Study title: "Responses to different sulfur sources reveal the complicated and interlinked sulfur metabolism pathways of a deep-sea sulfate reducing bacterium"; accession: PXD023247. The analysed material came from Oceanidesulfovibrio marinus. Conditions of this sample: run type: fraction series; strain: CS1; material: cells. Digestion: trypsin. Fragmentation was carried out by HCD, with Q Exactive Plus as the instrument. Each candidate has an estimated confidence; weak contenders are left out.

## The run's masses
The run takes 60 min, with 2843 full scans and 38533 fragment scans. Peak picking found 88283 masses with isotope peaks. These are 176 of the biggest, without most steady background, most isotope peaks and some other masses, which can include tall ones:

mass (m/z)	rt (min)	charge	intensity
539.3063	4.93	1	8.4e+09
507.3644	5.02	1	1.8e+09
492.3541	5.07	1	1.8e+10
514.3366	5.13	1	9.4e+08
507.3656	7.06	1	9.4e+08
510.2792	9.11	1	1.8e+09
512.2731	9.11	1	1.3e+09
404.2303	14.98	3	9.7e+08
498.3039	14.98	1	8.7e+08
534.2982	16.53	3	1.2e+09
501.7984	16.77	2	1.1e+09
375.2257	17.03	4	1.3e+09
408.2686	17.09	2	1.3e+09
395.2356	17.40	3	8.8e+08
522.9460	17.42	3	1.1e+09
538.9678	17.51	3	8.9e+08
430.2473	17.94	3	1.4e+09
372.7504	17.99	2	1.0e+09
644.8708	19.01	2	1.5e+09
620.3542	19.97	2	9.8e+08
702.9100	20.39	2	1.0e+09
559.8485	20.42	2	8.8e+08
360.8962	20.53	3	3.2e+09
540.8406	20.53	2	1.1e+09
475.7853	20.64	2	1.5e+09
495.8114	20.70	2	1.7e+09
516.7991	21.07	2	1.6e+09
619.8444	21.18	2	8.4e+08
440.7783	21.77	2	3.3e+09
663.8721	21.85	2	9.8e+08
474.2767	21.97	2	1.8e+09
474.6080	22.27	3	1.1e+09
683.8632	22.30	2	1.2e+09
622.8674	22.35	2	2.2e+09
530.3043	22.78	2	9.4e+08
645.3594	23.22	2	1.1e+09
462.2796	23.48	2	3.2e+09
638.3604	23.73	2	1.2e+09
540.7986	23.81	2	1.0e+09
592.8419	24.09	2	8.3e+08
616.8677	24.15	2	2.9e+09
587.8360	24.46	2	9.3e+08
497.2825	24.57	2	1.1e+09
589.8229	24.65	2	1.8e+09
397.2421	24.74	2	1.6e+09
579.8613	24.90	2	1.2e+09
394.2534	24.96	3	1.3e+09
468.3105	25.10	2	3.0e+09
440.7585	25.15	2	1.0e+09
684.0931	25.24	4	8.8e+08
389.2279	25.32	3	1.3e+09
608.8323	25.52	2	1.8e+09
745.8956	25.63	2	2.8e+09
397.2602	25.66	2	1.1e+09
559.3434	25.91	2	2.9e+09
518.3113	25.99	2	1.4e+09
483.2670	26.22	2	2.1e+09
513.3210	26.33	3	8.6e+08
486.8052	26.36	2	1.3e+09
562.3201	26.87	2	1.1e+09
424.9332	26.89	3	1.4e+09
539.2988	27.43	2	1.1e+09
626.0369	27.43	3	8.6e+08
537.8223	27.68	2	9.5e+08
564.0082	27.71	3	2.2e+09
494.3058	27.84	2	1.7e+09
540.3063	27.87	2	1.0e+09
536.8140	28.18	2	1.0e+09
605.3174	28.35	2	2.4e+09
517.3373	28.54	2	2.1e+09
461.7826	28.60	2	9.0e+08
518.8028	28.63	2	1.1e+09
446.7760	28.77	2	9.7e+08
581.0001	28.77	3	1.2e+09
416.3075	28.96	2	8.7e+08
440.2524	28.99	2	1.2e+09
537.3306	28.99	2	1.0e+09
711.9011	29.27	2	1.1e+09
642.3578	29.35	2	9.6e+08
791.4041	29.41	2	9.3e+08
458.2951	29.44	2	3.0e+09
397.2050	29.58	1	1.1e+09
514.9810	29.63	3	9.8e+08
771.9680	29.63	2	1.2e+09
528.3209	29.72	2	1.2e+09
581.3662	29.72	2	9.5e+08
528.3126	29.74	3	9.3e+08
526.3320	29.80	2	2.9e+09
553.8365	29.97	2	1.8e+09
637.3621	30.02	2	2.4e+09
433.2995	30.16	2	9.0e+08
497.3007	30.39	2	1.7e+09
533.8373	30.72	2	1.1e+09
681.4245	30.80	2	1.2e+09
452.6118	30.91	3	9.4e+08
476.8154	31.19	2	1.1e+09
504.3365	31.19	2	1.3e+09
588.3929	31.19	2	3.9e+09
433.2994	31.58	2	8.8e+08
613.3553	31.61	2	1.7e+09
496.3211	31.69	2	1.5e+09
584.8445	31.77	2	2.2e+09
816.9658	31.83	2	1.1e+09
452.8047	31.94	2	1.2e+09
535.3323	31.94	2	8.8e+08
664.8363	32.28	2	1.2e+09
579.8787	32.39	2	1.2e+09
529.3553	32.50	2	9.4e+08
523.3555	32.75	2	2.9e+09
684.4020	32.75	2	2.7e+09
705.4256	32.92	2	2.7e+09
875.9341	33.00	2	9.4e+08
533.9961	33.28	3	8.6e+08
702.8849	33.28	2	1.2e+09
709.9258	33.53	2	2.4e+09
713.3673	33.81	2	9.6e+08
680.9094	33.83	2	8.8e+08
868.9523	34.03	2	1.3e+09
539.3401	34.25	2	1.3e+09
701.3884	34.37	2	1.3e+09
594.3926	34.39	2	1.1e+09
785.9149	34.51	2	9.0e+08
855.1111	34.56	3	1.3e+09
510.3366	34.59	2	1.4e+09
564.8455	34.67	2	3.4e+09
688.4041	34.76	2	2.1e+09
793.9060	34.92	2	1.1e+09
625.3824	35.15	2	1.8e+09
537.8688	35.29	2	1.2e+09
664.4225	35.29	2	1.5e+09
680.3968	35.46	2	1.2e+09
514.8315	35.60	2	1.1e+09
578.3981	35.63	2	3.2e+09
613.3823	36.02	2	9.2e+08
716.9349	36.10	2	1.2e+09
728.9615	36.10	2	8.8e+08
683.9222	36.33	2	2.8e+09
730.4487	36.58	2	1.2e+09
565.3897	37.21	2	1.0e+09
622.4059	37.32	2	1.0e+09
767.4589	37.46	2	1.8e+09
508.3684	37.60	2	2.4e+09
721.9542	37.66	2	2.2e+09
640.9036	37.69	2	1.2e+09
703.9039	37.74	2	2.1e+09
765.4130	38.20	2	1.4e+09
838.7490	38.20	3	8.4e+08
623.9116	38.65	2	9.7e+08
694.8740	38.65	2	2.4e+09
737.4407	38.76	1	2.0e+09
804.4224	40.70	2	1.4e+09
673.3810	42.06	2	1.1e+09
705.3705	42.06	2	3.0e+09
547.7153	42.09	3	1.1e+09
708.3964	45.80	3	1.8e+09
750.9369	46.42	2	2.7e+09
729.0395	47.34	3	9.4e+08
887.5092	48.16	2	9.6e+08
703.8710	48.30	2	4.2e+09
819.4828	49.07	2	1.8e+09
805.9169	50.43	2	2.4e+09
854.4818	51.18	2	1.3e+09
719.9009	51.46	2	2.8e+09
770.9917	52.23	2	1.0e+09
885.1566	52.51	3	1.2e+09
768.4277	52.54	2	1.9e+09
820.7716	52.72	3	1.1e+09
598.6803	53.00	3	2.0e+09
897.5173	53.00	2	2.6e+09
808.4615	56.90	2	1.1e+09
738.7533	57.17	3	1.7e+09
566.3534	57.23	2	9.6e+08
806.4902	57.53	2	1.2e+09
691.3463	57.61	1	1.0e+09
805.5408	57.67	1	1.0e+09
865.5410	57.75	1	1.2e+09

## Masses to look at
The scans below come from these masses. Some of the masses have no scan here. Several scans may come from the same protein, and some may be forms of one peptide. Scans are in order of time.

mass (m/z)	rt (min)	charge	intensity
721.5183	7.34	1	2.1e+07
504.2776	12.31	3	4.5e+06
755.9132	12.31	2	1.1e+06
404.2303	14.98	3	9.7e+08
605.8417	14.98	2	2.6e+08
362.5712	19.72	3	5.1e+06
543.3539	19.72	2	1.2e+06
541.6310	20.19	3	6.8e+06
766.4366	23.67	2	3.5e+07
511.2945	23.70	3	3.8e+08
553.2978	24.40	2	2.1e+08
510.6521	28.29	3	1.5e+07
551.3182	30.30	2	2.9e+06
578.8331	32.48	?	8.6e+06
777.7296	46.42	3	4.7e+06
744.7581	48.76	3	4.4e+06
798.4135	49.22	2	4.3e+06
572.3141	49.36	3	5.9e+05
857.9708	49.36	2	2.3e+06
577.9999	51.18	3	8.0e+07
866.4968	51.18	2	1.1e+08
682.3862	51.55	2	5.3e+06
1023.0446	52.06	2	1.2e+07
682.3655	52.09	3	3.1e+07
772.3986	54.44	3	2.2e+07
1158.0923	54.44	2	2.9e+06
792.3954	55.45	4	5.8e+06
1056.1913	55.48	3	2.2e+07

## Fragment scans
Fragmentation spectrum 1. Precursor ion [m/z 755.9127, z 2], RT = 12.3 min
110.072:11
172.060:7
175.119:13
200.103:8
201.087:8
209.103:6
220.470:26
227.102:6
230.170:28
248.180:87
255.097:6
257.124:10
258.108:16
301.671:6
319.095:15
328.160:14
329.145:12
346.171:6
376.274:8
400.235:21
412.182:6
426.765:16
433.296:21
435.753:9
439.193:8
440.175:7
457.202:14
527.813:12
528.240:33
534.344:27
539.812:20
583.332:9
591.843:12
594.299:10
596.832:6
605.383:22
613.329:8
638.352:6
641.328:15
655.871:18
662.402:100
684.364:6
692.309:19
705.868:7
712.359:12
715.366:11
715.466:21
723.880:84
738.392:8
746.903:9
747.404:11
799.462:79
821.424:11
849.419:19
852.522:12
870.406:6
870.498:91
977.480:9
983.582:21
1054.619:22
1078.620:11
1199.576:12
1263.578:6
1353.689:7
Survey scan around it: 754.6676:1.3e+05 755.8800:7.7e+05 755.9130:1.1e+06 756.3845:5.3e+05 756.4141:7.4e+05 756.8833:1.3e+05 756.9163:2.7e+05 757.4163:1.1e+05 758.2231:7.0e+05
Fragment assignments: 662.40 [y5]; 870.50 [y7]; 799.46 [y6]; 528.24 [b6]; 230.17 [whole tag]; 534.34 [y3]; 1054.62 [y9]; 605.38 [y4]; 433.30 [y2]; 983.58 [y8]; 849.42 [b9]; 655.87 [y12++]; 258.11 [b3]; 641.33 [b7]; 328.16 [GAQA internal]; 457.20 [b5]; 527.81 [y9++]; 712.36 [b8]; 591.84 [y10++]; 329.15 [b4]; 821.42 [a9]; 110.07 [imm H]; 747.40 [p-NH3++]; 257.12 [GAQ internal]; 435.75 [y7++]; 583.33 [y10-NH3++]; 746.90 [p-H2O++]; 977.48 [b11]; 201.09 [b2]; 376.27 [y1]; 613.33 [a7]; 200.10 [AQ internal]; 439.19 [b5-H2O]; 440.18 [b5-NH3]; 684.36 [a8]; 209.10 [AH internal]
Top candidate: AEGAQAIAHGATGK(tmt) (secure, 99%)
From: Argininosuccinate synthase (argG, A0A6P1ZFM9)

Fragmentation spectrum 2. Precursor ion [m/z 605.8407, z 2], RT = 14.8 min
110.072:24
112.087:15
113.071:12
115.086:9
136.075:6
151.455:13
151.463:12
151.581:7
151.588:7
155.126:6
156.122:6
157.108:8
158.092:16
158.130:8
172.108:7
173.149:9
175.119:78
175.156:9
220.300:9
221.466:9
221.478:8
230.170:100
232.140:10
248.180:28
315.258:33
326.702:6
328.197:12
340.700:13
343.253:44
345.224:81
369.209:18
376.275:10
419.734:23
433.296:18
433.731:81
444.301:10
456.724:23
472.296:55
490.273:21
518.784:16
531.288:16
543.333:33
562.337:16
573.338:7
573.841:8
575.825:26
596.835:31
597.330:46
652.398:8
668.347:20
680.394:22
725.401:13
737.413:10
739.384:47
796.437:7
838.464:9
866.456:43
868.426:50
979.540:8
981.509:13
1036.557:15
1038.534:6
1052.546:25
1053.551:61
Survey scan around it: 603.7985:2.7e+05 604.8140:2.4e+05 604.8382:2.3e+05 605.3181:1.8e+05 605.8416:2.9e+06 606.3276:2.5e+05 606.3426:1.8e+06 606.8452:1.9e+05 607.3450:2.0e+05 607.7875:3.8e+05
Fragment assignments: 230.17 [whole tag]; 345.22 [y3]; 433.73 [b6++]; 175.12 [y1]; 472.30 [b2]; 868.43 [y8]; 739.38 [y7]; 597.33 [p-NH3++]; 343.25 [b1]; 866.46 [b6]; 315.26 [a1]; 543.33 [b3]; 596.84 [p-H2O++]; 110.07 [imm H]; 680.39 [b4]; 490.27 [b7++]; 668.35 [y6]; 369.21 [b5++]; 158.09 [y1-NH3]; 518.78 [b8++]; 531.29 [y5]; 112.09 [imm R-NH3]; 1036.56 [b8]; 340.70 [b4++]; 328.20 [y3-NH3]; 737.41 [b5]; 444.30 [a2]; 232.14 [y2]; 838.46 [a6]; 157.11 [y1-H2O]; 652.40 [a4]; 979.54 [b7]
Top candidate: (tmt)-IEAHGELGR (secure, 99%)
From: Ferrous iron transport protein A (DQK91_19655, A0A6P1ZES1)

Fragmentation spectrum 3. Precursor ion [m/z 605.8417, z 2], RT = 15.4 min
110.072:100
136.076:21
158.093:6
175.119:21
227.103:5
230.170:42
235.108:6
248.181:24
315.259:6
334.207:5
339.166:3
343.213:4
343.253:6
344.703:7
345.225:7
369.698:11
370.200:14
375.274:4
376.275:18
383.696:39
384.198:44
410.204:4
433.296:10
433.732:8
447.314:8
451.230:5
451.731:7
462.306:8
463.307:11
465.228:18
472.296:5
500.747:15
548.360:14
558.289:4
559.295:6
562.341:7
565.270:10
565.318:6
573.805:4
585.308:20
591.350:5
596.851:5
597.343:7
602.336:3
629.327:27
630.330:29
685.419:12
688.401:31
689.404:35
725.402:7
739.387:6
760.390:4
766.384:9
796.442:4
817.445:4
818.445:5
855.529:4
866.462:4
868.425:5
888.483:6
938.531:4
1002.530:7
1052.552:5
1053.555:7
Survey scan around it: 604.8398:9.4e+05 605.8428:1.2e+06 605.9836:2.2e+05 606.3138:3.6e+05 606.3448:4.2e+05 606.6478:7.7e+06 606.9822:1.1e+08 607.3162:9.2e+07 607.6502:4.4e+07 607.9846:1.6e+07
Same precursor as scan 2. The peaks in common include scan 2's b1, b2, b6, b6++, y1, y3, y7 and y8.
Fragment assignments: 110.07 [imm H]; 230.17 [whole tag]; 175.12 [y1]; 370.20 [y7++]; 433.73 [b6++]; 345.23 [y3]; 739.39 [y7]; 343.25 [b1]; 315.26 [a1]; 158.09 [y1-NH3]; 868.43 [y8]; 472.30 [b2]; 866.46 [b6]
Top candidate: (tmt)-IEAHGELGR (probable, 95%)
From: Ferrous iron transport protein A (DQK91_19655, A0A6P1ZES1)

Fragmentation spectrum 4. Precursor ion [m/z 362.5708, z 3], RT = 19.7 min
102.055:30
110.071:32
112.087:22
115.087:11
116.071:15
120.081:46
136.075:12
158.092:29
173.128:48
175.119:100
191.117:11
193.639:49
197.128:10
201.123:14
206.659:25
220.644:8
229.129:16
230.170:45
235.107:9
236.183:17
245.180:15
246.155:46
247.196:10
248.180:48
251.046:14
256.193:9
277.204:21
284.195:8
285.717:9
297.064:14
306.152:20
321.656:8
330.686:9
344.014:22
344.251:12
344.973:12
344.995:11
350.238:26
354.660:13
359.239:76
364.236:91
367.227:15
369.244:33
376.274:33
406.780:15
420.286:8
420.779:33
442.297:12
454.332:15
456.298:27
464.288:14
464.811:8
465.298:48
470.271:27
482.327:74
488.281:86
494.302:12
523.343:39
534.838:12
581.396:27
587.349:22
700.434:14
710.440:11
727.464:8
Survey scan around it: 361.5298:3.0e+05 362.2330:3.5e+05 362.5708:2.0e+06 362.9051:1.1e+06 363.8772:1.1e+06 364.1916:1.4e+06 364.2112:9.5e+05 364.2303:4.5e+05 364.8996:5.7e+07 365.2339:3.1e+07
Fragment assignments: 175.12 [y1]; 364.24 [b4++]; 488.28 [y4]; 359.24 [y3]; 482.33 [b2-NH3]; 193.64 [b1++]; 246.16 [y2]; 230.17 [whole tag]; 420.78 [b5++]; 102.06 [imm E]; 158.09 [y1-NH3]; 470.27 [y4-H2O]; 581.40 [b3-NH3]; 456.30 [b6++]; 587.35 [y5]; 112.09 [imm R-NH3]; 229.13 [y2-NH3]; 700.43 [y6]; 710.44 [b4-NH3]; 727.46 [b4]
Top candidate: (tmt)-RLVEIAR (secure, 99%)
From: Argininosuccinate synthase (argG, A0A6P1ZFM9)

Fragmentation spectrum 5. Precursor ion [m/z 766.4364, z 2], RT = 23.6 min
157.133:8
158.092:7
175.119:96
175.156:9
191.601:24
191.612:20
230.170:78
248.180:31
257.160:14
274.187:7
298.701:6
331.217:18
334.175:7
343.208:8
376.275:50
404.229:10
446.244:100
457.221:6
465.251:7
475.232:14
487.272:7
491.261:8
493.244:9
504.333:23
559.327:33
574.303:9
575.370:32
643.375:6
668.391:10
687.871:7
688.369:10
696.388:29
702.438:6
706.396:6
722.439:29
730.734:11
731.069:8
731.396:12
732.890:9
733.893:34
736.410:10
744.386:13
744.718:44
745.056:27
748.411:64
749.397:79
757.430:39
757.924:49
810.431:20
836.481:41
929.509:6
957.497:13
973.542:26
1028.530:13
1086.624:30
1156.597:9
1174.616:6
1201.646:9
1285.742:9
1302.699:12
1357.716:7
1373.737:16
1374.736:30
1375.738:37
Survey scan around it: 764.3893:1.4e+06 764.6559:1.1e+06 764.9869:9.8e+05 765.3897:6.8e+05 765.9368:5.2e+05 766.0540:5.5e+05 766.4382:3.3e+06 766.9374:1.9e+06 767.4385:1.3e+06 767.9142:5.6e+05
Fragment assignments: 446.24 [b2]; 230.17 [whole tag]; 376.28 [y1]; 757.92 [p-NH3++]; 836.48 [y5]; 757.43 [p-H2O++]; 559.33 [b3]; 575.37 [y3]; 1086.62 [y7]; 696.39 [b4]; 722.44 [y4]; 973.54 [y6]; 504.33 [y2]; 810.43 [b5]; 331.22 [b1]; 957.50 [b6]; 1028.53 [b7]; 668.39 [a4]; 1201.65 [y8]; 1156.60 [b8]; 487.27 [y6++]
Top candidate: (tmt)-TDLHNFAQK(tmt) (secure, 99%)
From: Argininosuccinate synthase (argG, A0A6P1ZFM9)

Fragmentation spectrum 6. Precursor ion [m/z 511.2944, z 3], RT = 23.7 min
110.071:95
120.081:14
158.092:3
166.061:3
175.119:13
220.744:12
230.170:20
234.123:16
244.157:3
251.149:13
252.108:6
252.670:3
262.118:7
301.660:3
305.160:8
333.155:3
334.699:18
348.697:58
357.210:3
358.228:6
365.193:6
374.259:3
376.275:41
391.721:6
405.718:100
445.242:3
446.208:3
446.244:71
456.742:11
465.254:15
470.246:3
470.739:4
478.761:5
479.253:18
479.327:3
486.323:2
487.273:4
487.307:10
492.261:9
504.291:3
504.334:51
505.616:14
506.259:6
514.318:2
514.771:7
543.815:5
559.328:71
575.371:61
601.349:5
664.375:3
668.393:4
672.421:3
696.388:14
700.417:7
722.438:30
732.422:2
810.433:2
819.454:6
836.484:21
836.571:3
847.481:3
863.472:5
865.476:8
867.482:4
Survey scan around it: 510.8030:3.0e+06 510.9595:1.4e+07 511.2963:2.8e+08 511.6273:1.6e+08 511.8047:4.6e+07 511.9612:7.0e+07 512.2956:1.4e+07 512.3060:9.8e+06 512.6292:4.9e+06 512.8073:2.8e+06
The same neutral mass as scan 5, at another charge and at about the same time. Shared peaks include that scan's b4, b5, y1, y2, y3, y4, y5 and y6++.
Fragment assignments: 405.72 [b5++]; 110.07 [imm H]; 446.24 [b2]; 559.33 [b3]; 575.37 [y3]; 348.70 [b4++]; 504.33 [y2]; 376.28 [y1]; 722.44 [y4]; 836.48 [y5]; 230.17 [whole tag]; 479.25 [b6++]; 234.12 [NF-CO internal]; 505.62 [p-NH3+++]; 120.08 [imm F]; 696.39 [b4]; 251.15 [LH internal]; 487.31 [y2-NH3]; 262.12 [NF internal]; 514.77 [b7++]; 819.45 [y5-NH3]; 365.19 [LHN internal]; 252.11 [HN internal]; 506.26 [b7-NH3++]; 543.82 [y7++]; 478.76 [y6-NH3++]; 668.39 [a4]; 470.74 [b6-NH3++]; 487.27 [y6++]; 333.16 [NFA internal]; 244.16 [y2-NH3++]; 470.25 [b6-H2O++]; 252.67 [y2++]; 810.43 [b5]; 486.32 [y2-H2O]
Top candidate: (tmt)-TDLHNFAQK(tmt) (secure, 99%)
From: Argininosuccinate synthase (argG, A0A6P1ZFM9)
Likely co-fragmented peptide: (tmt)-QVGSVFR, 2+, precursor 511.31. Ions: 175.12 [y1]; 514.32 [b3]; 601.35 [b4]; 664.38 [y6]; 700.42 [b5]; 847.48 [b6]

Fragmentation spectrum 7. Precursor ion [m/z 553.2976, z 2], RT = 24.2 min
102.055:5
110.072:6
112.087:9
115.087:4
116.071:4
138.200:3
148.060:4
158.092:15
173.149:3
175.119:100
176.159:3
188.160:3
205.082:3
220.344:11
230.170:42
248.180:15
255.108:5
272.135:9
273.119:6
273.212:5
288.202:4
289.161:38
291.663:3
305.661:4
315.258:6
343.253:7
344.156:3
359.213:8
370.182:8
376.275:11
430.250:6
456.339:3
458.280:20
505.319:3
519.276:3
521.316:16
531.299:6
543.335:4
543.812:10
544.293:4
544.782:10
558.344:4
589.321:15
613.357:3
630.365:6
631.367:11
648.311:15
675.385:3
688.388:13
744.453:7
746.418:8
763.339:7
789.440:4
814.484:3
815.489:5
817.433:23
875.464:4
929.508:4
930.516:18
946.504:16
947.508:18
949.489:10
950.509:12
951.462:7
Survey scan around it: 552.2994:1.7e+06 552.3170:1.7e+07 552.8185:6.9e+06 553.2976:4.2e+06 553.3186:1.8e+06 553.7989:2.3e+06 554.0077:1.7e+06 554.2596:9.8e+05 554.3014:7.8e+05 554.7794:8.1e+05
Fragment assignments: 175.12 [y1]; 230.17 [whole tag]; 289.16 [y2]; 817.43 [b5]; 458.28 [b2]; 589.32 [b3]; 648.31 [y5]; 158.09 [y1-NH3]; 688.39 [b4]; 544.78 [p-NH3++]; 112.09 [imm R-NH3]; 272.14 [y2-NH3]; 343.25 [b1]; 763.34 [y6]; 315.26 [a1]; 102.06 [imm E]; 544.29 [p-H2O++]; 789.44 [a5]
Top candidate: (tmt)-IDMVENR (secure, 99%)
From: Argininosuccinate synthase (argG, A0A6P1ZFM9)
Likely co-fragmented peptide: (tmt)-EALSLADR, 2+, precursor 552.32. Ions: 430.25 [b2]; 543.34 [b3]; 630.37 [b4]; 814.48 [b6]; 929.51 [b7]

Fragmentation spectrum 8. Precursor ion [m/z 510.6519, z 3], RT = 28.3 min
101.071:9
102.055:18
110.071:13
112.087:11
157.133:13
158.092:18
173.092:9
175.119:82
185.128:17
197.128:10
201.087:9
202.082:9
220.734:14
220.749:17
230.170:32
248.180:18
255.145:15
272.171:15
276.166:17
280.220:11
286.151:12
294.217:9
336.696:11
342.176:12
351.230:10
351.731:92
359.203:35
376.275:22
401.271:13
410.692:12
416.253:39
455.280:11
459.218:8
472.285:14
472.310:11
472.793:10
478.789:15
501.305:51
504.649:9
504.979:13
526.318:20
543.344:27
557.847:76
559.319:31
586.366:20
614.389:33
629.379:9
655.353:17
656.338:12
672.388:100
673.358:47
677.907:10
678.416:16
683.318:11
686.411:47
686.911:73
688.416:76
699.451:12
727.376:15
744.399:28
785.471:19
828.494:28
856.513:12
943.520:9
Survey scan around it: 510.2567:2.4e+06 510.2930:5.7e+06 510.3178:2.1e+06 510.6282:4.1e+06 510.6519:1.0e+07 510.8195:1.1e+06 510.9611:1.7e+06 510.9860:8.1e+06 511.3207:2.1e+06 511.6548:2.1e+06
Fragment assignments: 351.73 [b2++]; 175.12 [y1]; 557.85 [b6++]; 501.31 [b5++]; 416.25 [b3++]; 614.39 [b7++]; 230.17 [whole tag]; 828.49 [y7]; 586.37 [y5]; 158.09 [y1-NH3]; 102.06 [imm E]; 678.42 [b8++]; 504.98 [p-NH3+++]; 699.45 [y6]; 286.15 [y2-NH3]; 112.09 [imm R-NH3]; 472.79 [b4++]; 504.65 [p-H2O+++]; 294.22 [b1++]; 943.52 [y8]; 101.07 [imm Q]
Top candidate: (tmt)-K(tmt)DEIGILQR (secure, 99%)
From: HAMP domain-containing protein (E8L03_00715, A0ABX6NBB4)

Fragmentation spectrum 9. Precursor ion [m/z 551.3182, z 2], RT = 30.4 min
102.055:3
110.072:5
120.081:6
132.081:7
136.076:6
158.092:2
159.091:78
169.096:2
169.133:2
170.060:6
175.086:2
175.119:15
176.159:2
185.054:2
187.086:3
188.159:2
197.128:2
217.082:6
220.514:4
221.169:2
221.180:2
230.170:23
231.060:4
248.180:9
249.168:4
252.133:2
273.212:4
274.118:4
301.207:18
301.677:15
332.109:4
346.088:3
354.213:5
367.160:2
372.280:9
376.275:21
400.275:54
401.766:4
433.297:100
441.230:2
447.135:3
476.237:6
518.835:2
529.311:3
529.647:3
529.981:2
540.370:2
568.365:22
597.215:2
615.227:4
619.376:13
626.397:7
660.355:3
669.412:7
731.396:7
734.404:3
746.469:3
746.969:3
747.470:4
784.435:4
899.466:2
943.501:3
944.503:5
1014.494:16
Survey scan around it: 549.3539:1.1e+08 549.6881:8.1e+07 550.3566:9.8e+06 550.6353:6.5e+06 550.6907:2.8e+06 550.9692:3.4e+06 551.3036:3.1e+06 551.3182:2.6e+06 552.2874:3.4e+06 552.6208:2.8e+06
Fragment assignments: 230.17 [whole tag]; 175.12 [y1]; 731.40 [b5]; 626.40 [y6]; 476.24 [b2]; 354.21 [y3-NH3]; 660.36 [b4]; 158.09 [y1-NH3]
Top candidate: (tmt)-MDLAAPVR (probable, 90%)
From: histidine kinase (DQK91_04870, A0A6P1ZM15)

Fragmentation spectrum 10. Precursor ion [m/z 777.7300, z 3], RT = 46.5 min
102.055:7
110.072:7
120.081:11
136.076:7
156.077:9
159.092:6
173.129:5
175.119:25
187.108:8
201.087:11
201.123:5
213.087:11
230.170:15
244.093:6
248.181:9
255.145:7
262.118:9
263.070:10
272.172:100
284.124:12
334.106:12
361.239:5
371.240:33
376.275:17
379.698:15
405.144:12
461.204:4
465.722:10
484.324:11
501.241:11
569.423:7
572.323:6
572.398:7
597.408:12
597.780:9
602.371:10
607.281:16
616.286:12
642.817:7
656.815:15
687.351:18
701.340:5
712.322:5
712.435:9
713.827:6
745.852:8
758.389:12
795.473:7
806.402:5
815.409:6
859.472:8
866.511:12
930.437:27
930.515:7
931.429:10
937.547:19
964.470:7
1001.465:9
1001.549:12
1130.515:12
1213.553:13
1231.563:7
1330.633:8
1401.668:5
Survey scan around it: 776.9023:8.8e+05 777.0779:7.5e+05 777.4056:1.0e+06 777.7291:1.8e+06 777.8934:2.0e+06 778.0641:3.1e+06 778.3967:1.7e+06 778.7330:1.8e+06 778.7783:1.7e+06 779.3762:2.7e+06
Fragment assignments: 272.17 [y2]; 371.24 [y3]; 930.44 [b7]; 175.12 [y1]; 937.55 [y9-CH4SO]; 687.35 [b4]; 230.17 [whole tag]; 1213.55 [b10-H2O]; 1001.55 [y9]; 866.51 [y8-CH4SO]; 597.41 [y5]; 1130.52 [b9]; 758.39 [b5]; 405.14 [AAM(ox)D internal]; 334.11 [AM(ox)D internal]; 201.09 [AE internal]; 484.32 [y4]; 263.07 [M(ox)D internal]; 712.44 [y6]; 1001.47 [b8]; 1330.63 [b11]; 859.47 [y7]; 1231.56 [b10]; 102.06 [imm E]; 930.52 [y8]; 255.15 [y2-NH3]; 795.47 [y7-CH4SO]; 244.09 [DAG internal]; 815.41 [b6]; 572.32 [b3]; 201.12 [TV internal]; 173.13 [TV-CO internal]; 1401.67 [b12]
Top candidate: (tmt)-LNDDAGDAETVAAM(ox)DLLVPR (secure, 99%)
From: Asparagine--tRNA ligase (asnS, A0A6P1ZBL7)

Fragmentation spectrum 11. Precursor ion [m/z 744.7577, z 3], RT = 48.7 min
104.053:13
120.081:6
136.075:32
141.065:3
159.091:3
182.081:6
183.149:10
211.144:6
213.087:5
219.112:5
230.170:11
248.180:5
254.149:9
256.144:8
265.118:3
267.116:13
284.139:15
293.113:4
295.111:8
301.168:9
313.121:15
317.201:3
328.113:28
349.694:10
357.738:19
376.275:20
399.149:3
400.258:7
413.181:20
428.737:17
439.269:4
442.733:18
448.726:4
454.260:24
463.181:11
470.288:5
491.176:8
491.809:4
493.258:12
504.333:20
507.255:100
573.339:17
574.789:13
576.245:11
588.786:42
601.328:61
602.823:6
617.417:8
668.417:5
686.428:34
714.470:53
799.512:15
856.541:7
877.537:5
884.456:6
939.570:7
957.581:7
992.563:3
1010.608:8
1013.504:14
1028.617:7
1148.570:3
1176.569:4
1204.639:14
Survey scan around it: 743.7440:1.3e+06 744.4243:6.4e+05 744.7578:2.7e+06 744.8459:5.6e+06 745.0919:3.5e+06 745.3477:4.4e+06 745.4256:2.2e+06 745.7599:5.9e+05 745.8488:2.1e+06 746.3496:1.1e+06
Fragment assignments: 714.47 [y4]; 686.43 [b4]; 136.08 [imm Y]; 328.11 [PDD internal]; 504.33 [y2]; 376.28 [y1]; 357.74 [y4++]; 573.34 [b3]; 799.51 [b5]; 1204.64 [y8]; 230.17 [whole tag]; 617.42 [y3]; 491.18 [PDDY internal]; 1010.61 [b8-H2O]; 957.58 [b7]; 939.57 [b7-H2O]; 1028.62 [b8]; 856.54 [b6]; 602.82 [y8++]; 877.54 [y5]; 668.42 [b4-H2O]; 439.27 [y5++]; 992.56 [y6]; 399.15 [APDD internal]
Top candidate: (tmt)-ELTIIGTAPDDYPLQK(tmt) (secure, 99%)
From: Asparagine--tRNA ligase (asnS, A0A6P1ZBL7)

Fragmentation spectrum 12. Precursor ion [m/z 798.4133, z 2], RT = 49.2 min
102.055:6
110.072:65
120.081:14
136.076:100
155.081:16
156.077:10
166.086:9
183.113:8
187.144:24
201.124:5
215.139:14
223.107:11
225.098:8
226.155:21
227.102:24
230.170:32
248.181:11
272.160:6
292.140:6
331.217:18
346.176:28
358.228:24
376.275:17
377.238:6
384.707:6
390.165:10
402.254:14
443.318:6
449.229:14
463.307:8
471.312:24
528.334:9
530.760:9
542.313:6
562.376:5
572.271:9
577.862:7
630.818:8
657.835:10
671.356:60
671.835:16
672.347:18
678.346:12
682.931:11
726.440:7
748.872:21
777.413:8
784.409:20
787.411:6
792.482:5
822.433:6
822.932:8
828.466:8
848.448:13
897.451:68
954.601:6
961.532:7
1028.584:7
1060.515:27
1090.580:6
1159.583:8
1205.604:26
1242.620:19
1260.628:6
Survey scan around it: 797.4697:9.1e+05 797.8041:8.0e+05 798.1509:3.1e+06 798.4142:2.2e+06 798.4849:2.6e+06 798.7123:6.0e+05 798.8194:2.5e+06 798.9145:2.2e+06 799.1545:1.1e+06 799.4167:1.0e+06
Fragment assignments: 136.08 [imm Y]; 897.45 [b6]; 671.36 [b4]; 230.17 [whole tag]; 1060.52 [b7]; 1242.62 [b9-H2O]; 331.22 [b1]; 120.08 [imm F]; 223.11 [y2]; 390.17 [PEY internal]; 166.09 [y1]; 1159.58 [b8]; 1260.63 [b9]; 102.06 [imm E]; 272.16 [TIG internal]; 542.31 [b3]
Top candidate: (tmt)-TPNEPEYVTIGF (secure, 99%)
From: Argininosuccinate synthase (argG, A0A6P1ZFM9)

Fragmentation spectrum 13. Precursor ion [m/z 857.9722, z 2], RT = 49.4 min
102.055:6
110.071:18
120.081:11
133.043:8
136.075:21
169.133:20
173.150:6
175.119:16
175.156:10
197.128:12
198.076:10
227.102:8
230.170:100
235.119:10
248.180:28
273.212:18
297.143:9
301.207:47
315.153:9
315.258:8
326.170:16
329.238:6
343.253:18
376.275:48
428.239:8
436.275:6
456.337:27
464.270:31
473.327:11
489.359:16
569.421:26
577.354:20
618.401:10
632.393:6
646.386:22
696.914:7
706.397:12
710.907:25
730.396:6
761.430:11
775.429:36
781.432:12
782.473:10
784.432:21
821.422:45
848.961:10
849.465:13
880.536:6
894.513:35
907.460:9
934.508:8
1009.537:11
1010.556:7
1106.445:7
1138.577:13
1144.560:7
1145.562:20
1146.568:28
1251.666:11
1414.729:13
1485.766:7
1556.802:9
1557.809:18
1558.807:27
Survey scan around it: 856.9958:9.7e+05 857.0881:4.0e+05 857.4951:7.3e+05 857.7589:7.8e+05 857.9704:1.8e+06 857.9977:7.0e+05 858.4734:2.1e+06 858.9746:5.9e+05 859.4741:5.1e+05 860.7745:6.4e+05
Fragment assignments: 230.17 [whole tag]; 301.21 [b1]; 821.42 [b5]; 775.43 [b9++]; 894.51 [y5]; 464.27 [b2]; 710.91 [b8++]; 646.39 [b7++]; 136.08 [imm Y]; 577.35 [b3]; 273.21 [a1]; 849.47 [p-H2O++ isotope]; 1138.58 [y7]; 1414.73 [y9]; 706.40 [b4]; 781.43 [y4]; 120.08 [imm F]; 1009.54 [y6]; 1251.67 [y8]; 848.96 [p-H2O++]; 934.51 [b6]; 102.06 [imm E]; 436.28 [a2]
Top candidate: (tmt)-AYIEDLK(tmt)EEF (secure, 99%)
From: Argininosuccinate synthase (argG, A0A6P1ZFM9)

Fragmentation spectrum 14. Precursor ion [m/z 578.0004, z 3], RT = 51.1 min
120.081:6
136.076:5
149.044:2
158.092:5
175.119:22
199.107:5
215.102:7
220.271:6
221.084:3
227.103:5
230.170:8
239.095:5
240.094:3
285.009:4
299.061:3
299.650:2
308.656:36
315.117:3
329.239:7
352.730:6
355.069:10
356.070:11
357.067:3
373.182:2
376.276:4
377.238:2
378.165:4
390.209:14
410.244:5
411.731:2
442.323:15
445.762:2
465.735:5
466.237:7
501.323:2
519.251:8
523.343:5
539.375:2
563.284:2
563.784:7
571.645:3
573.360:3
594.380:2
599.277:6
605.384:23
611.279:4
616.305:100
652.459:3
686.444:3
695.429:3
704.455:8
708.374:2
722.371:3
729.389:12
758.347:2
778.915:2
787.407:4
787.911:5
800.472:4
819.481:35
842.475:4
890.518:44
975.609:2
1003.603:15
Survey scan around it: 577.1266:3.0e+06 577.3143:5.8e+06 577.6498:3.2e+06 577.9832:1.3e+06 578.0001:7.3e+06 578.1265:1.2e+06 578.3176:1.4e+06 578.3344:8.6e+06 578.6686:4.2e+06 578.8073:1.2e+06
Fragment assignments: 616.31 [y5]; 890.52 [b6]; 308.66 [y5++]; 819.48 [b5]; 605.38 [b3]; 175.12 [y1]; 1003.60 [b7]; 442.32 [b2]; 390.21 [y3]; 729.39 [y6]; 704.46 [b4]; 519.25 [y4]; 230.17 [whole tag]; 215.10 [VD internal]; 329.24 [b1]; 599.28 [y5-NH3]; 199.11 [PE-CO internal]; 158.09 [y1-NH3]; 227.10 [PE internal]; 136.08 [imm Y]; 842.48 [y7]; 378.17 [YVD internal]; 686.44 [b4-H2O]; 373.18 [y3-NH3]; 975.61 [a7]; 299.65 [y5-H2O++]
Top candidate: (tmt)-VIYVDALLPETNR (secure, 99%)
From: Alpha/beta hydrolase (E8L03_12755, A0ABX6NGL7)

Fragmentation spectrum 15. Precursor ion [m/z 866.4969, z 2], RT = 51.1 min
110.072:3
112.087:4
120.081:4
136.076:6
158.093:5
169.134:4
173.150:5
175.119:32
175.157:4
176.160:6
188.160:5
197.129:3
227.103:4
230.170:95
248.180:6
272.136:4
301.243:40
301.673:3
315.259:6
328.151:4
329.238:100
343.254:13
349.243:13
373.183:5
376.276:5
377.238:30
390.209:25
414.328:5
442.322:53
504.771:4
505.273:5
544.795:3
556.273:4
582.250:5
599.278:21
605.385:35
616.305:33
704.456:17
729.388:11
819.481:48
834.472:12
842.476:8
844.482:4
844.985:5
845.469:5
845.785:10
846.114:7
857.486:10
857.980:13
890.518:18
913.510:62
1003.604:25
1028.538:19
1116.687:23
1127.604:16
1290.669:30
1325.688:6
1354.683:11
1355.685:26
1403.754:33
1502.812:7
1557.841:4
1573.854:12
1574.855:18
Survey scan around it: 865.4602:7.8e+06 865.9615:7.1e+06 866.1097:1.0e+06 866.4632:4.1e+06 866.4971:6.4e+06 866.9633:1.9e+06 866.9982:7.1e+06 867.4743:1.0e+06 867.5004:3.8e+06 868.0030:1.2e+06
The same neutral mass as scan 14, in a different charge state and at about the same time. Recurring here: scan 14's b5, b6, b7, y1, y3, y5, y6 and y7.
Fragment assignments: 329.24 [b1]; 230.17 [whole tag]; 913.51 [y8]; 442.32 [b2]; 819.48 [b5]; 301.24 [a1]; 605.39 [b3]; 1403.75 [y12]; 616.31 [y5]; 175.12 [y1]; 1290.67 [y11]; 1003.60 [b7]; 390.21 [y3]; 1116.69 [b8]; 599.28 [y5-NH3]; 1028.54 [y9]; 890.52 [b6]; 704.46 [b4]; 1127.60 [y10]; 857.98 [p-NH3++]; 729.39 [y6]; 857.49 [p-H2O++]; 842.48 [y7]; 136.08 [imm Y]; 414.33 [a2]; 158.09 [y1-NH3]; 373.18 [y3-NH3]; 227.10 [PE internal]; 112.09 [imm R-NH3]; 328.15 [PET internal]; 272.14 [y2-NH3]
Top candidate: (tmt)-VIYVDALLPETNR (secure, 99%)
From: Alpha/beta hydrolase (E8L03_12755, A0ABX6NGL7)

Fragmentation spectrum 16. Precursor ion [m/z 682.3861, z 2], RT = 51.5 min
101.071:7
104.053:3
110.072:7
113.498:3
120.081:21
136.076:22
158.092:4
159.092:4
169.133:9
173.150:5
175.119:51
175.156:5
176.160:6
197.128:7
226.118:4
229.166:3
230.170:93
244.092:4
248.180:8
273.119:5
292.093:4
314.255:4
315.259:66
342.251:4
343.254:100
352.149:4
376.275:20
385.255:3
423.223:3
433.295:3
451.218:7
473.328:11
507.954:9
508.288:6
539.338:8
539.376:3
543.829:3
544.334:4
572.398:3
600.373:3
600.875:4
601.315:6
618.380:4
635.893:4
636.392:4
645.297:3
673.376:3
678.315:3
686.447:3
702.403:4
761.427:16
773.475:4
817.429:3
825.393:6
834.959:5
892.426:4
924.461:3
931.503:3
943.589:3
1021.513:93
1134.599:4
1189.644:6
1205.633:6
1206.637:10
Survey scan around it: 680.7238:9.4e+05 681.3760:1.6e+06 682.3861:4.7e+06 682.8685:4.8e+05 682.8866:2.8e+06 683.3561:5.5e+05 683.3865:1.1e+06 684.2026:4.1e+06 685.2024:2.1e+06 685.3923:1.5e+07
Fragment assignments: 343.25 [b1]; 1021.51 [y9]; 230.17 [whole tag]; 315.26 [a1]; 175.12 [y1]; 120.08 [imm F]; 169.13 [PV-CO internal]; 197.13 [PV internal]; 825.39 [y7]; 1189.64 [b9]; 273.12 [y2-NH3]; 773.48 [b5]; 158.09 [y1-NH3]; 104.05 [imm M]; 539.38 [b3]; 673.38 [p-H2O++]; 924.46 [y8]; 943.59 [b7]; 686.45 [b4]
Top candidate: (tmt)-IPVFSLGMDR (secure, 99%)
From: Group 1 glycosyl transferase (DQK91_09115, A0A6P1ZGF8)

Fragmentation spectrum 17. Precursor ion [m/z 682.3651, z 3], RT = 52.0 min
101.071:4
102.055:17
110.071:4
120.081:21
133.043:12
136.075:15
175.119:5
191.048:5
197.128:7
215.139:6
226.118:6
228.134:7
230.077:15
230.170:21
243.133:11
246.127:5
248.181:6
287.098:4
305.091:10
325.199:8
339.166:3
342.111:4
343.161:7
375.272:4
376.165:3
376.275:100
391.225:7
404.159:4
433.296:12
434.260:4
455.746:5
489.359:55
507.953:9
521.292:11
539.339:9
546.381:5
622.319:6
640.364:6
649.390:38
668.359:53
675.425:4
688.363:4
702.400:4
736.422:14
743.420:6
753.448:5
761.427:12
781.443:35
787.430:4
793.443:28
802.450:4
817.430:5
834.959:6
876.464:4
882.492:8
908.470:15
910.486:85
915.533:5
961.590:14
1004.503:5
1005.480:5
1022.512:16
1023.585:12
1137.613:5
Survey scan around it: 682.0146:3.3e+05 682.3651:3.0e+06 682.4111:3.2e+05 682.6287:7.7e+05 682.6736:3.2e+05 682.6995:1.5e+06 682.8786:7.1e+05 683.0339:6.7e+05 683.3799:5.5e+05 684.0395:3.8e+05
Fragment assignments: 376.28 [y1]; 910.49 [b6]; 489.36 [y2]; 668.36 [b4]; 649.39 [y3]; 781.44 [b5]; 793.44 [y5]; 120.08 [imm F]; 230.17 [whole tag]; 102.06 [imm E]; 1022.51 [y7]; 908.47 [y6]; 230.08 [ND internal]; 736.42 [y4]; 133.04 [imm C(cam)]; 521.29 [b3]; 243.13 [LE internal]; 305.09 [GSC(cam) internal]; 325.20 [y3++]; 882.49 [a6]; 228.13 [IN internal]; 343.16 [IND internal]; 215.14 [LE-CO internal]; 640.36 [a4]; 1137.61 [b8]; 753.45 [a5]; 1004.50 [y7-H2O]; 1005.48 [y7-NH3]; 434.26 [b2]; 287.10 [NDG internal]
Top candidate: (tmt)-GFSFLEINDGSC(cam)LK(tmt) (secure, 99%)
From: Asparagine--tRNA ligase (asnS, A0A6P1ZBL7)

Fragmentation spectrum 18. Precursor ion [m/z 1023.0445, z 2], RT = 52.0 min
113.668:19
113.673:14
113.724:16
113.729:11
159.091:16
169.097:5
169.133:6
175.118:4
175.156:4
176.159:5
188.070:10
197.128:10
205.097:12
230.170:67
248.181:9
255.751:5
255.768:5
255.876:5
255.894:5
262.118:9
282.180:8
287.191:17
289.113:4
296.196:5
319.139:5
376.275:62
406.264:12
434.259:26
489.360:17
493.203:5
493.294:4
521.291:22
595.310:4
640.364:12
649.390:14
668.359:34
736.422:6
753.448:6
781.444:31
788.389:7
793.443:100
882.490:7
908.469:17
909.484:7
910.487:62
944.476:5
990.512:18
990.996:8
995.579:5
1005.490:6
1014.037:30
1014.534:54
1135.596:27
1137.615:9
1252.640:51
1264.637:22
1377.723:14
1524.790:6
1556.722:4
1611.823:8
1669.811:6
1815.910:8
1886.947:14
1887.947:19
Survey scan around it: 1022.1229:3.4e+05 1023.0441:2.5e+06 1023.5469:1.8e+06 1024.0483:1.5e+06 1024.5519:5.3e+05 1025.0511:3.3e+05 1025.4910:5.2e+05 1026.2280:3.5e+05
Same neutral mass as scan 17, at another charge and at about the same time. Recurring here: that scan's b6, b8, y1, y2, y3, y4, y5 and y6.
Fragment assignments: 793.44 [y5]; 230.17 [whole tag]; 910.49 [b6]; 376.28 [y1]; 1014.53 [p-NH3++]; 1252.64 [b9]; 668.36 [b4]; 781.44 [b5]; 1014.04 [p-H2O++]; 1135.60 [y8]; 434.26 [b2]; 521.29 [b3]; 1264.64 [y9]; 287.19 [b1]; 489.36 [y2]; 908.47 [y6]; 649.39 [y3]; 1377.72 [y10]; 640.36 [a4]; 406.26 [a2]; 1137.62 [b8]; 1611.82 [y12]; 882.49 [a6]; 1524.79 [y11]; 1669.81 [b13]; 1005.49 [y7-NH3]; 753.45 [a5]; 736.42 [y4]; 1556.72 [b12]; 493.29 [a3]
Top candidate: (tmt)-GFSFLEINDGSC(cam)LK(tmt) (secure, 99%)
From: Asparagine--tRNA ligase (asnS, A0A6P1ZBL7)

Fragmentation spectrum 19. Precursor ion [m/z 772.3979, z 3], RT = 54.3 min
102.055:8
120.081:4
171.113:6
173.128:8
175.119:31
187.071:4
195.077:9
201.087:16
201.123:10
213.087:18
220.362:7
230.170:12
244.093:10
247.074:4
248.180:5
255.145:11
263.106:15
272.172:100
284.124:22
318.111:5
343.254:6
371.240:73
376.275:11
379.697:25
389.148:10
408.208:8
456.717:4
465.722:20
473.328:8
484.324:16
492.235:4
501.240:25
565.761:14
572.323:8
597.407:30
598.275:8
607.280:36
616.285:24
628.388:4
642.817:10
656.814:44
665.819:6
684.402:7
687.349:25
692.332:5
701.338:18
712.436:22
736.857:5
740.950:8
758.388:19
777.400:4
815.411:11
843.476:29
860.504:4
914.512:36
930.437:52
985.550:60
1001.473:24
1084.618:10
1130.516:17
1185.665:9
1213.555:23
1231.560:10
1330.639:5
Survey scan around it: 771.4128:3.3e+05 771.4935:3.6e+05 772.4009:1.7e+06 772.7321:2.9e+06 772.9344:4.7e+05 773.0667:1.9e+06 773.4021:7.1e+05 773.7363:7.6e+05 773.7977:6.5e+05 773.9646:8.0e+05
Compared with scan 10, the neutral mass is about 16.00 Da lighter. Recurring here: that scan's b10, b11, y1, y2, y3, y4, y5 and y6. Shifted by that mass: that scan's y7 to 843.48, y8 to 914.51, y9 to 985.55.
Fragment assignments: 272.17 [y2]; 371.24 [y3]; 985.55 [y9]; 930.44 [b7]; 914.51 [y8]; 175.12 [y1]; 597.41 [y5]; 843.48 [y7]; 687.35 [b4]; 1001.47 [b8]; 1213.56 [b10-H2O]; 712.44 [y6]; 758.39 [b5]; 1130.52 [b9]; 484.32 [y4]; 201.09 [AE internal]; 230.17 [whole tag]; 255.15 [y2-NH3]; 815.41 [b6]; 1231.56 [b10]; 244.09 [DAG internal]; 201.12 [TV internal]; 389.15 [AAMD internal]; 1084.62 [y10]; 1185.67 [y11]; 572.32 [b3]; 173.13 [TV-CO internal]; 102.06 [imm E]; 343.25 [b1]; 171.11 [VA internal]; 318.11 [AMD internal]; 1330.64 [b11]; 247.07 [MD internal]; 187.07 [DA internal]
Top candidate: (tmt)-LNDDAGDAETVAAMDLLVPR (secure, 99%)
From: Asparagine--tRNA ligase (asnS, A0A6P1ZBL7)

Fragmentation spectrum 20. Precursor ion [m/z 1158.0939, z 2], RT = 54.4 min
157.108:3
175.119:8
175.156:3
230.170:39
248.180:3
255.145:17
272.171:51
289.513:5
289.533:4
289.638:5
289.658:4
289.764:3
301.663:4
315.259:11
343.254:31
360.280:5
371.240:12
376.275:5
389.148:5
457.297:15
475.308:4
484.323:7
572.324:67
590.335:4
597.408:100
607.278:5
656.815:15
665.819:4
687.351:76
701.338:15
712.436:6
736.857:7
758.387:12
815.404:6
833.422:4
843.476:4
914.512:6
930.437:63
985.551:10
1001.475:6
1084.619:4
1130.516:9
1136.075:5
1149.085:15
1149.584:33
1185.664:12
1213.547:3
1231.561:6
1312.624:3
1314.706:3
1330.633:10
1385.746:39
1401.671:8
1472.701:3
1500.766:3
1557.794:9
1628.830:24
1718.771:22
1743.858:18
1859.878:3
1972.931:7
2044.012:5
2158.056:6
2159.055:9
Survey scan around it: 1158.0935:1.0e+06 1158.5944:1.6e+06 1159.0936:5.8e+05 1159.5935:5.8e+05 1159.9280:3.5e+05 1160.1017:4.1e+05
Same neutral mass as scan 19, at another charge and at about the same time. The peaks in common include that scan's y4, y5, y6, y7, y8, y9, y10 and y11.
Fragment assignments: 597.41 [y5]; 687.35 [b4]; 572.32 [b3]; 930.44 [b7]; 272.17 [y2]; 1385.75 [y13]; 230.17 [whole tag]; 1149.58 [p-NH3++]; 343.25 [b1]; 1628.83 [y16]; 1718.77 [b15]; 1743.86 [y17]; 255.15 [y2-NH3]; 457.30 [b2]; 1149.09 [p-H2O++]; 371.24 [y3]; 1185.66 [y11]; 758.39 [b5]; 315.26 [a1]; 985.55 [y9]; 1330.63 [b11]; 1130.52 [b9]; 1557.79 [y15]; 175.12 [y1]; 1401.67 [b12]; 1972.93 [y19]; 484.32 [y4]; 712.44 [y6]; 914.51 [y8]; 1231.56 [b10]; 1001.48 [b8]; 815.40 [b6]; 2044.01 [b18]; 389.15 [AAMD internal]; 1084.62 [y10]; 843.48 [y7]; 1500.77 [y14]; 1312.62 [b11-H2O]; 1314.71 [y12]; 1213.55 [b10-H2O]; 1472.70 [b13]; 157.11 [y1-H2O]
Top candidate: (tmt)-LNDDAGDAETVAAMDLLVPR (secure, 99%)
From: Asparagine--tRNA ligase (asnS, A0A6P1ZBL7)

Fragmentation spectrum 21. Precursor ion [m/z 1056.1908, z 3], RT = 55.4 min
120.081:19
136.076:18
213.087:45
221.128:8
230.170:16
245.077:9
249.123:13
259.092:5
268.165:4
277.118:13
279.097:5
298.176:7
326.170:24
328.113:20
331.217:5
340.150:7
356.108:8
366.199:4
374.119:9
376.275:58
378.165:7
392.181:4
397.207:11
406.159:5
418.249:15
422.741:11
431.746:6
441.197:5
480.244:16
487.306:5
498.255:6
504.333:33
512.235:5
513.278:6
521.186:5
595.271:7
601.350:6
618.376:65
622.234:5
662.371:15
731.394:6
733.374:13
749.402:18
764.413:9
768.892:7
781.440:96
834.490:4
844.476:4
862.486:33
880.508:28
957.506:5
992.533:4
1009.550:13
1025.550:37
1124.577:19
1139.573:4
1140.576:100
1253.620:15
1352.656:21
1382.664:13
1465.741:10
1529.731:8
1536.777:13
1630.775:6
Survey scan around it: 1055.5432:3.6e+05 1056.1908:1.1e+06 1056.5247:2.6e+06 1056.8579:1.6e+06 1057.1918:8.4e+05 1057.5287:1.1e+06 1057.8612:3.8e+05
Fragment assignments: 1140.58 [b8]; 781.44 [y4]; 618.38 [y3]; 376.28 [y1]; 213.09 [DP internal]; 1025.55 [b7]; 862.49 [b6]; 504.33 [y2]; 880.51 [y5]; 326.17 [PDL internal]; 1352.66 [b10]; 328.11 [DPD internal]; 1124.58 [y7]; 120.08 [imm F]; 136.08 [imm Y]; 749.40 [b5]; 230.17 [whole tag]; 662.37 [b4]; 1253.62 [y8]; 418.25 [b2]; 1536.78 [b12]; 1009.55 [y6]; 249.12 [TF internal]; 1382.66 [y9]; 277.12 [FE internal]; 397.21 [PDLA internal]; 1465.74 [b11]; 374.12 [EED internal]; 764.41 [y4-NH3]; 245.08 [ED internal]; 1529.73 [y10]; 221.13 [TF-CO internal]; 356.11 [EED-H2O internal]; 378.17 [TFE internal]; 1630.78 [y11]; 601.35 [y3-NH3]; 731.39 [b5-H2O]; 498.26 [PDLAT internal]; 259.09 [EE internal]; 521.19 [FEED internal]; 406.16 [FEE internal]; 279.10 [YD internal]; 441.20 [DPDL internal]; 331.22 [b1]; 487.31 [a3]; 844.48 [b6-H2O]; 392.18 [LYD internal]; 992.53 [y6-NH3]; 834.49 [a6]
Top candidate: (tmt)-TSPFSLYDPDLATFEEDEVYNQK(tmt) (secure, 99%)
From: Argininosuccinate synthase (argG, A0A6P1ZFM9)

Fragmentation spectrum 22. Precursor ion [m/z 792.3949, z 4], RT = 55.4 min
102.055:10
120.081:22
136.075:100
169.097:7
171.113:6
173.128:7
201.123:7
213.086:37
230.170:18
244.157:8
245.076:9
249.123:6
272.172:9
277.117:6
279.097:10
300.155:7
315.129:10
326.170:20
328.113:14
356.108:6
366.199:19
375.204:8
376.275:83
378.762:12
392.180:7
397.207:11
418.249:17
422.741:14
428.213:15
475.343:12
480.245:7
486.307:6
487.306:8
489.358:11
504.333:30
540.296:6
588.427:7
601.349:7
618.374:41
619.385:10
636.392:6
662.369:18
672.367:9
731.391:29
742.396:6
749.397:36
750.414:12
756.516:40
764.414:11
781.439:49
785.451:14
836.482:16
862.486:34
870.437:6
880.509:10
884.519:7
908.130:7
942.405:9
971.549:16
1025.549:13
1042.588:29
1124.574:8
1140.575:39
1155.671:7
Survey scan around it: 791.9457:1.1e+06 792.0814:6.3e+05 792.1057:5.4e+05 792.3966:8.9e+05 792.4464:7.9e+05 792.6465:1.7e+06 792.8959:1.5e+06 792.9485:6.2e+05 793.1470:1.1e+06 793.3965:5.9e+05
Same neutral mass as scan 21, in a different charge state and at about the same time. The peaks in common include that scan's b7, b8, y1, y2, y3, y4, y5 and y7.
Fragment assignments: 136.08 [imm Y]; 376.28 [y1]; 781.44 [y4]; 618.37 [y3]; 1140.58 [b8]; 213.09 [DP internal]; 749.40 [b5]; 862.49 [b6]; 504.33 [y2]; 731.39 [b5-H2O]; 120.08 [imm F]; 326.17 [PDL internal]; 230.17 [whole tag]; 662.37 [b4]; 418.25 [b2]; 328.11 [DPD internal]; 1025.55 [b7]; 764.41 [y4-NH3]; 397.21 [PDLA internal]; 279.10 [YD internal]; 880.51 [y5]; 102.06 [imm E]; 245.08 [ED internal]; 244.16 [y2-NH3++]; 1124.57 [y7]; 487.31 [a3]; 300.16 [DLA internal]; 601.35 [y3-NH3]; 392.18 [LYD internal]; 201.12 [SL internal]; 173.13 [SL-CO internal]; 277.12 [FE internal]; 249.12 [TF internal]
Top candidate: (tmt)-TSPFSLYDPDLATFEEDEVYNQK(tmt) (secure, 99%)
From: Argininosuccinate synthase (argG, A0A6P1ZFM9)

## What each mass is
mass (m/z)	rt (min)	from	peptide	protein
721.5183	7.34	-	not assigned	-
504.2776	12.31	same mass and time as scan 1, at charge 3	AEGAQAIAHGATGK(tmt)	argG
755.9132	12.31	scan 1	AEGAQAIAHGATGK(tmt)	argG
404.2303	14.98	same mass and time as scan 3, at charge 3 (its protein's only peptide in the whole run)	(tmt)-IEAHGELGR	Ferrous iron transport protein A (A0A6P1ZES1) (rests on one peptide)
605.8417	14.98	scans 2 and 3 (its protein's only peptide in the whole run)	(tmt)-IEAHGELGR	Ferrous iron transport protein A (A0A6P1ZES1) (rests on one peptide)
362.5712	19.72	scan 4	(tmt)-RLVEIAR	argG
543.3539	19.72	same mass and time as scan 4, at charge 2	(tmt)-RLVEIAR	argG
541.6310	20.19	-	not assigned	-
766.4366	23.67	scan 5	(tmt)-TDLHNFAQK(tmt)	argG
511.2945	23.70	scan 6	(tmt)-TDLHNFAQK(tmt)	argG
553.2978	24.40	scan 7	(tmt)-IDMVENR	argG
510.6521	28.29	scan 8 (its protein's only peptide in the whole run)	(tmt)-K(tmt)DEIGILQR	HAMP domain-containing protein (A0ABX6NBB4) (rests on one peptide)
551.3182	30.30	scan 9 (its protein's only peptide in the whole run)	(tmt)-MDLAAPVR	histidine kinase (A0A6P1ZM15) (rests on one peptide)
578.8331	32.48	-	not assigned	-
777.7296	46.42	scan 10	(tmt)-LNDDAGDAETVAAM(ox)DLLVPR	asnS
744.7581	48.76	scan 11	(tmt)-ELTIIGTAPDDYPLQK(tmt)	asnS
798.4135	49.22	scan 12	(tmt)-TPNEPEYVTIGF	argG
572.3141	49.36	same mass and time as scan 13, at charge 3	(tmt)-AYIEDLK(tmt)EEF	argG
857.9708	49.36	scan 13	(tmt)-AYIEDLK(tmt)EEF	argG
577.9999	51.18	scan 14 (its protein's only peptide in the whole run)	(tmt)-VIYVDALLPETNR	Alpha/beta hydrolase (A0ABX6NGL7) (rests on one peptide)
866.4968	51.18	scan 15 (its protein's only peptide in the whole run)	(tmt)-VIYVDALLPETNR	Alpha/beta hydrolase (A0ABX6NGL7) (rests on one peptide)
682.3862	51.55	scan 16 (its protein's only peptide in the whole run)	(tmt)-IPVFSLGMDR	Group 1 glycosyl transferase (A0A6P1ZGF8) (rests on one peptide)
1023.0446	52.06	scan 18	(tmt)-GFSFLEINDGSC(cam)LK(tmt)	asnS
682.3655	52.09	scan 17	(tmt)-GFSFLEINDGSC(cam)LK(tmt)	asnS
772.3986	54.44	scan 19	(tmt)-LNDDAGDAETVAAMDLLVPR	asnS
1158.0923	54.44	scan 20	(tmt)-LNDDAGDAETVAAMDLLVPR	asnS
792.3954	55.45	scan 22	(tmt)-TSPFSLYDPDLATFEEDEVYNQK(tmt)	argG
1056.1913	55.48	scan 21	(tmt)-TSPFSLYDPDLATFEEDEVYNQK(tmt)	argG

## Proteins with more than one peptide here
- Scans 1, 4, 5, 6, 7, 12, 13, 21 and 22: 7 peptides of Argininosuccinate synthase (argG, A0A6P1ZFM9). These scans cover residues 60-69, 102-122, 155-163, 213-224, 258-264 and 356-378 of its 400 residues.
- Scans 10, 11, 17, 18, 19 and 20: 3 peptides of Asparagine--tRNA ligase (asnS, A0A6P1ZBL7). These scans cover residues 33-46, 93-108 and 363-382 of its 462 residues.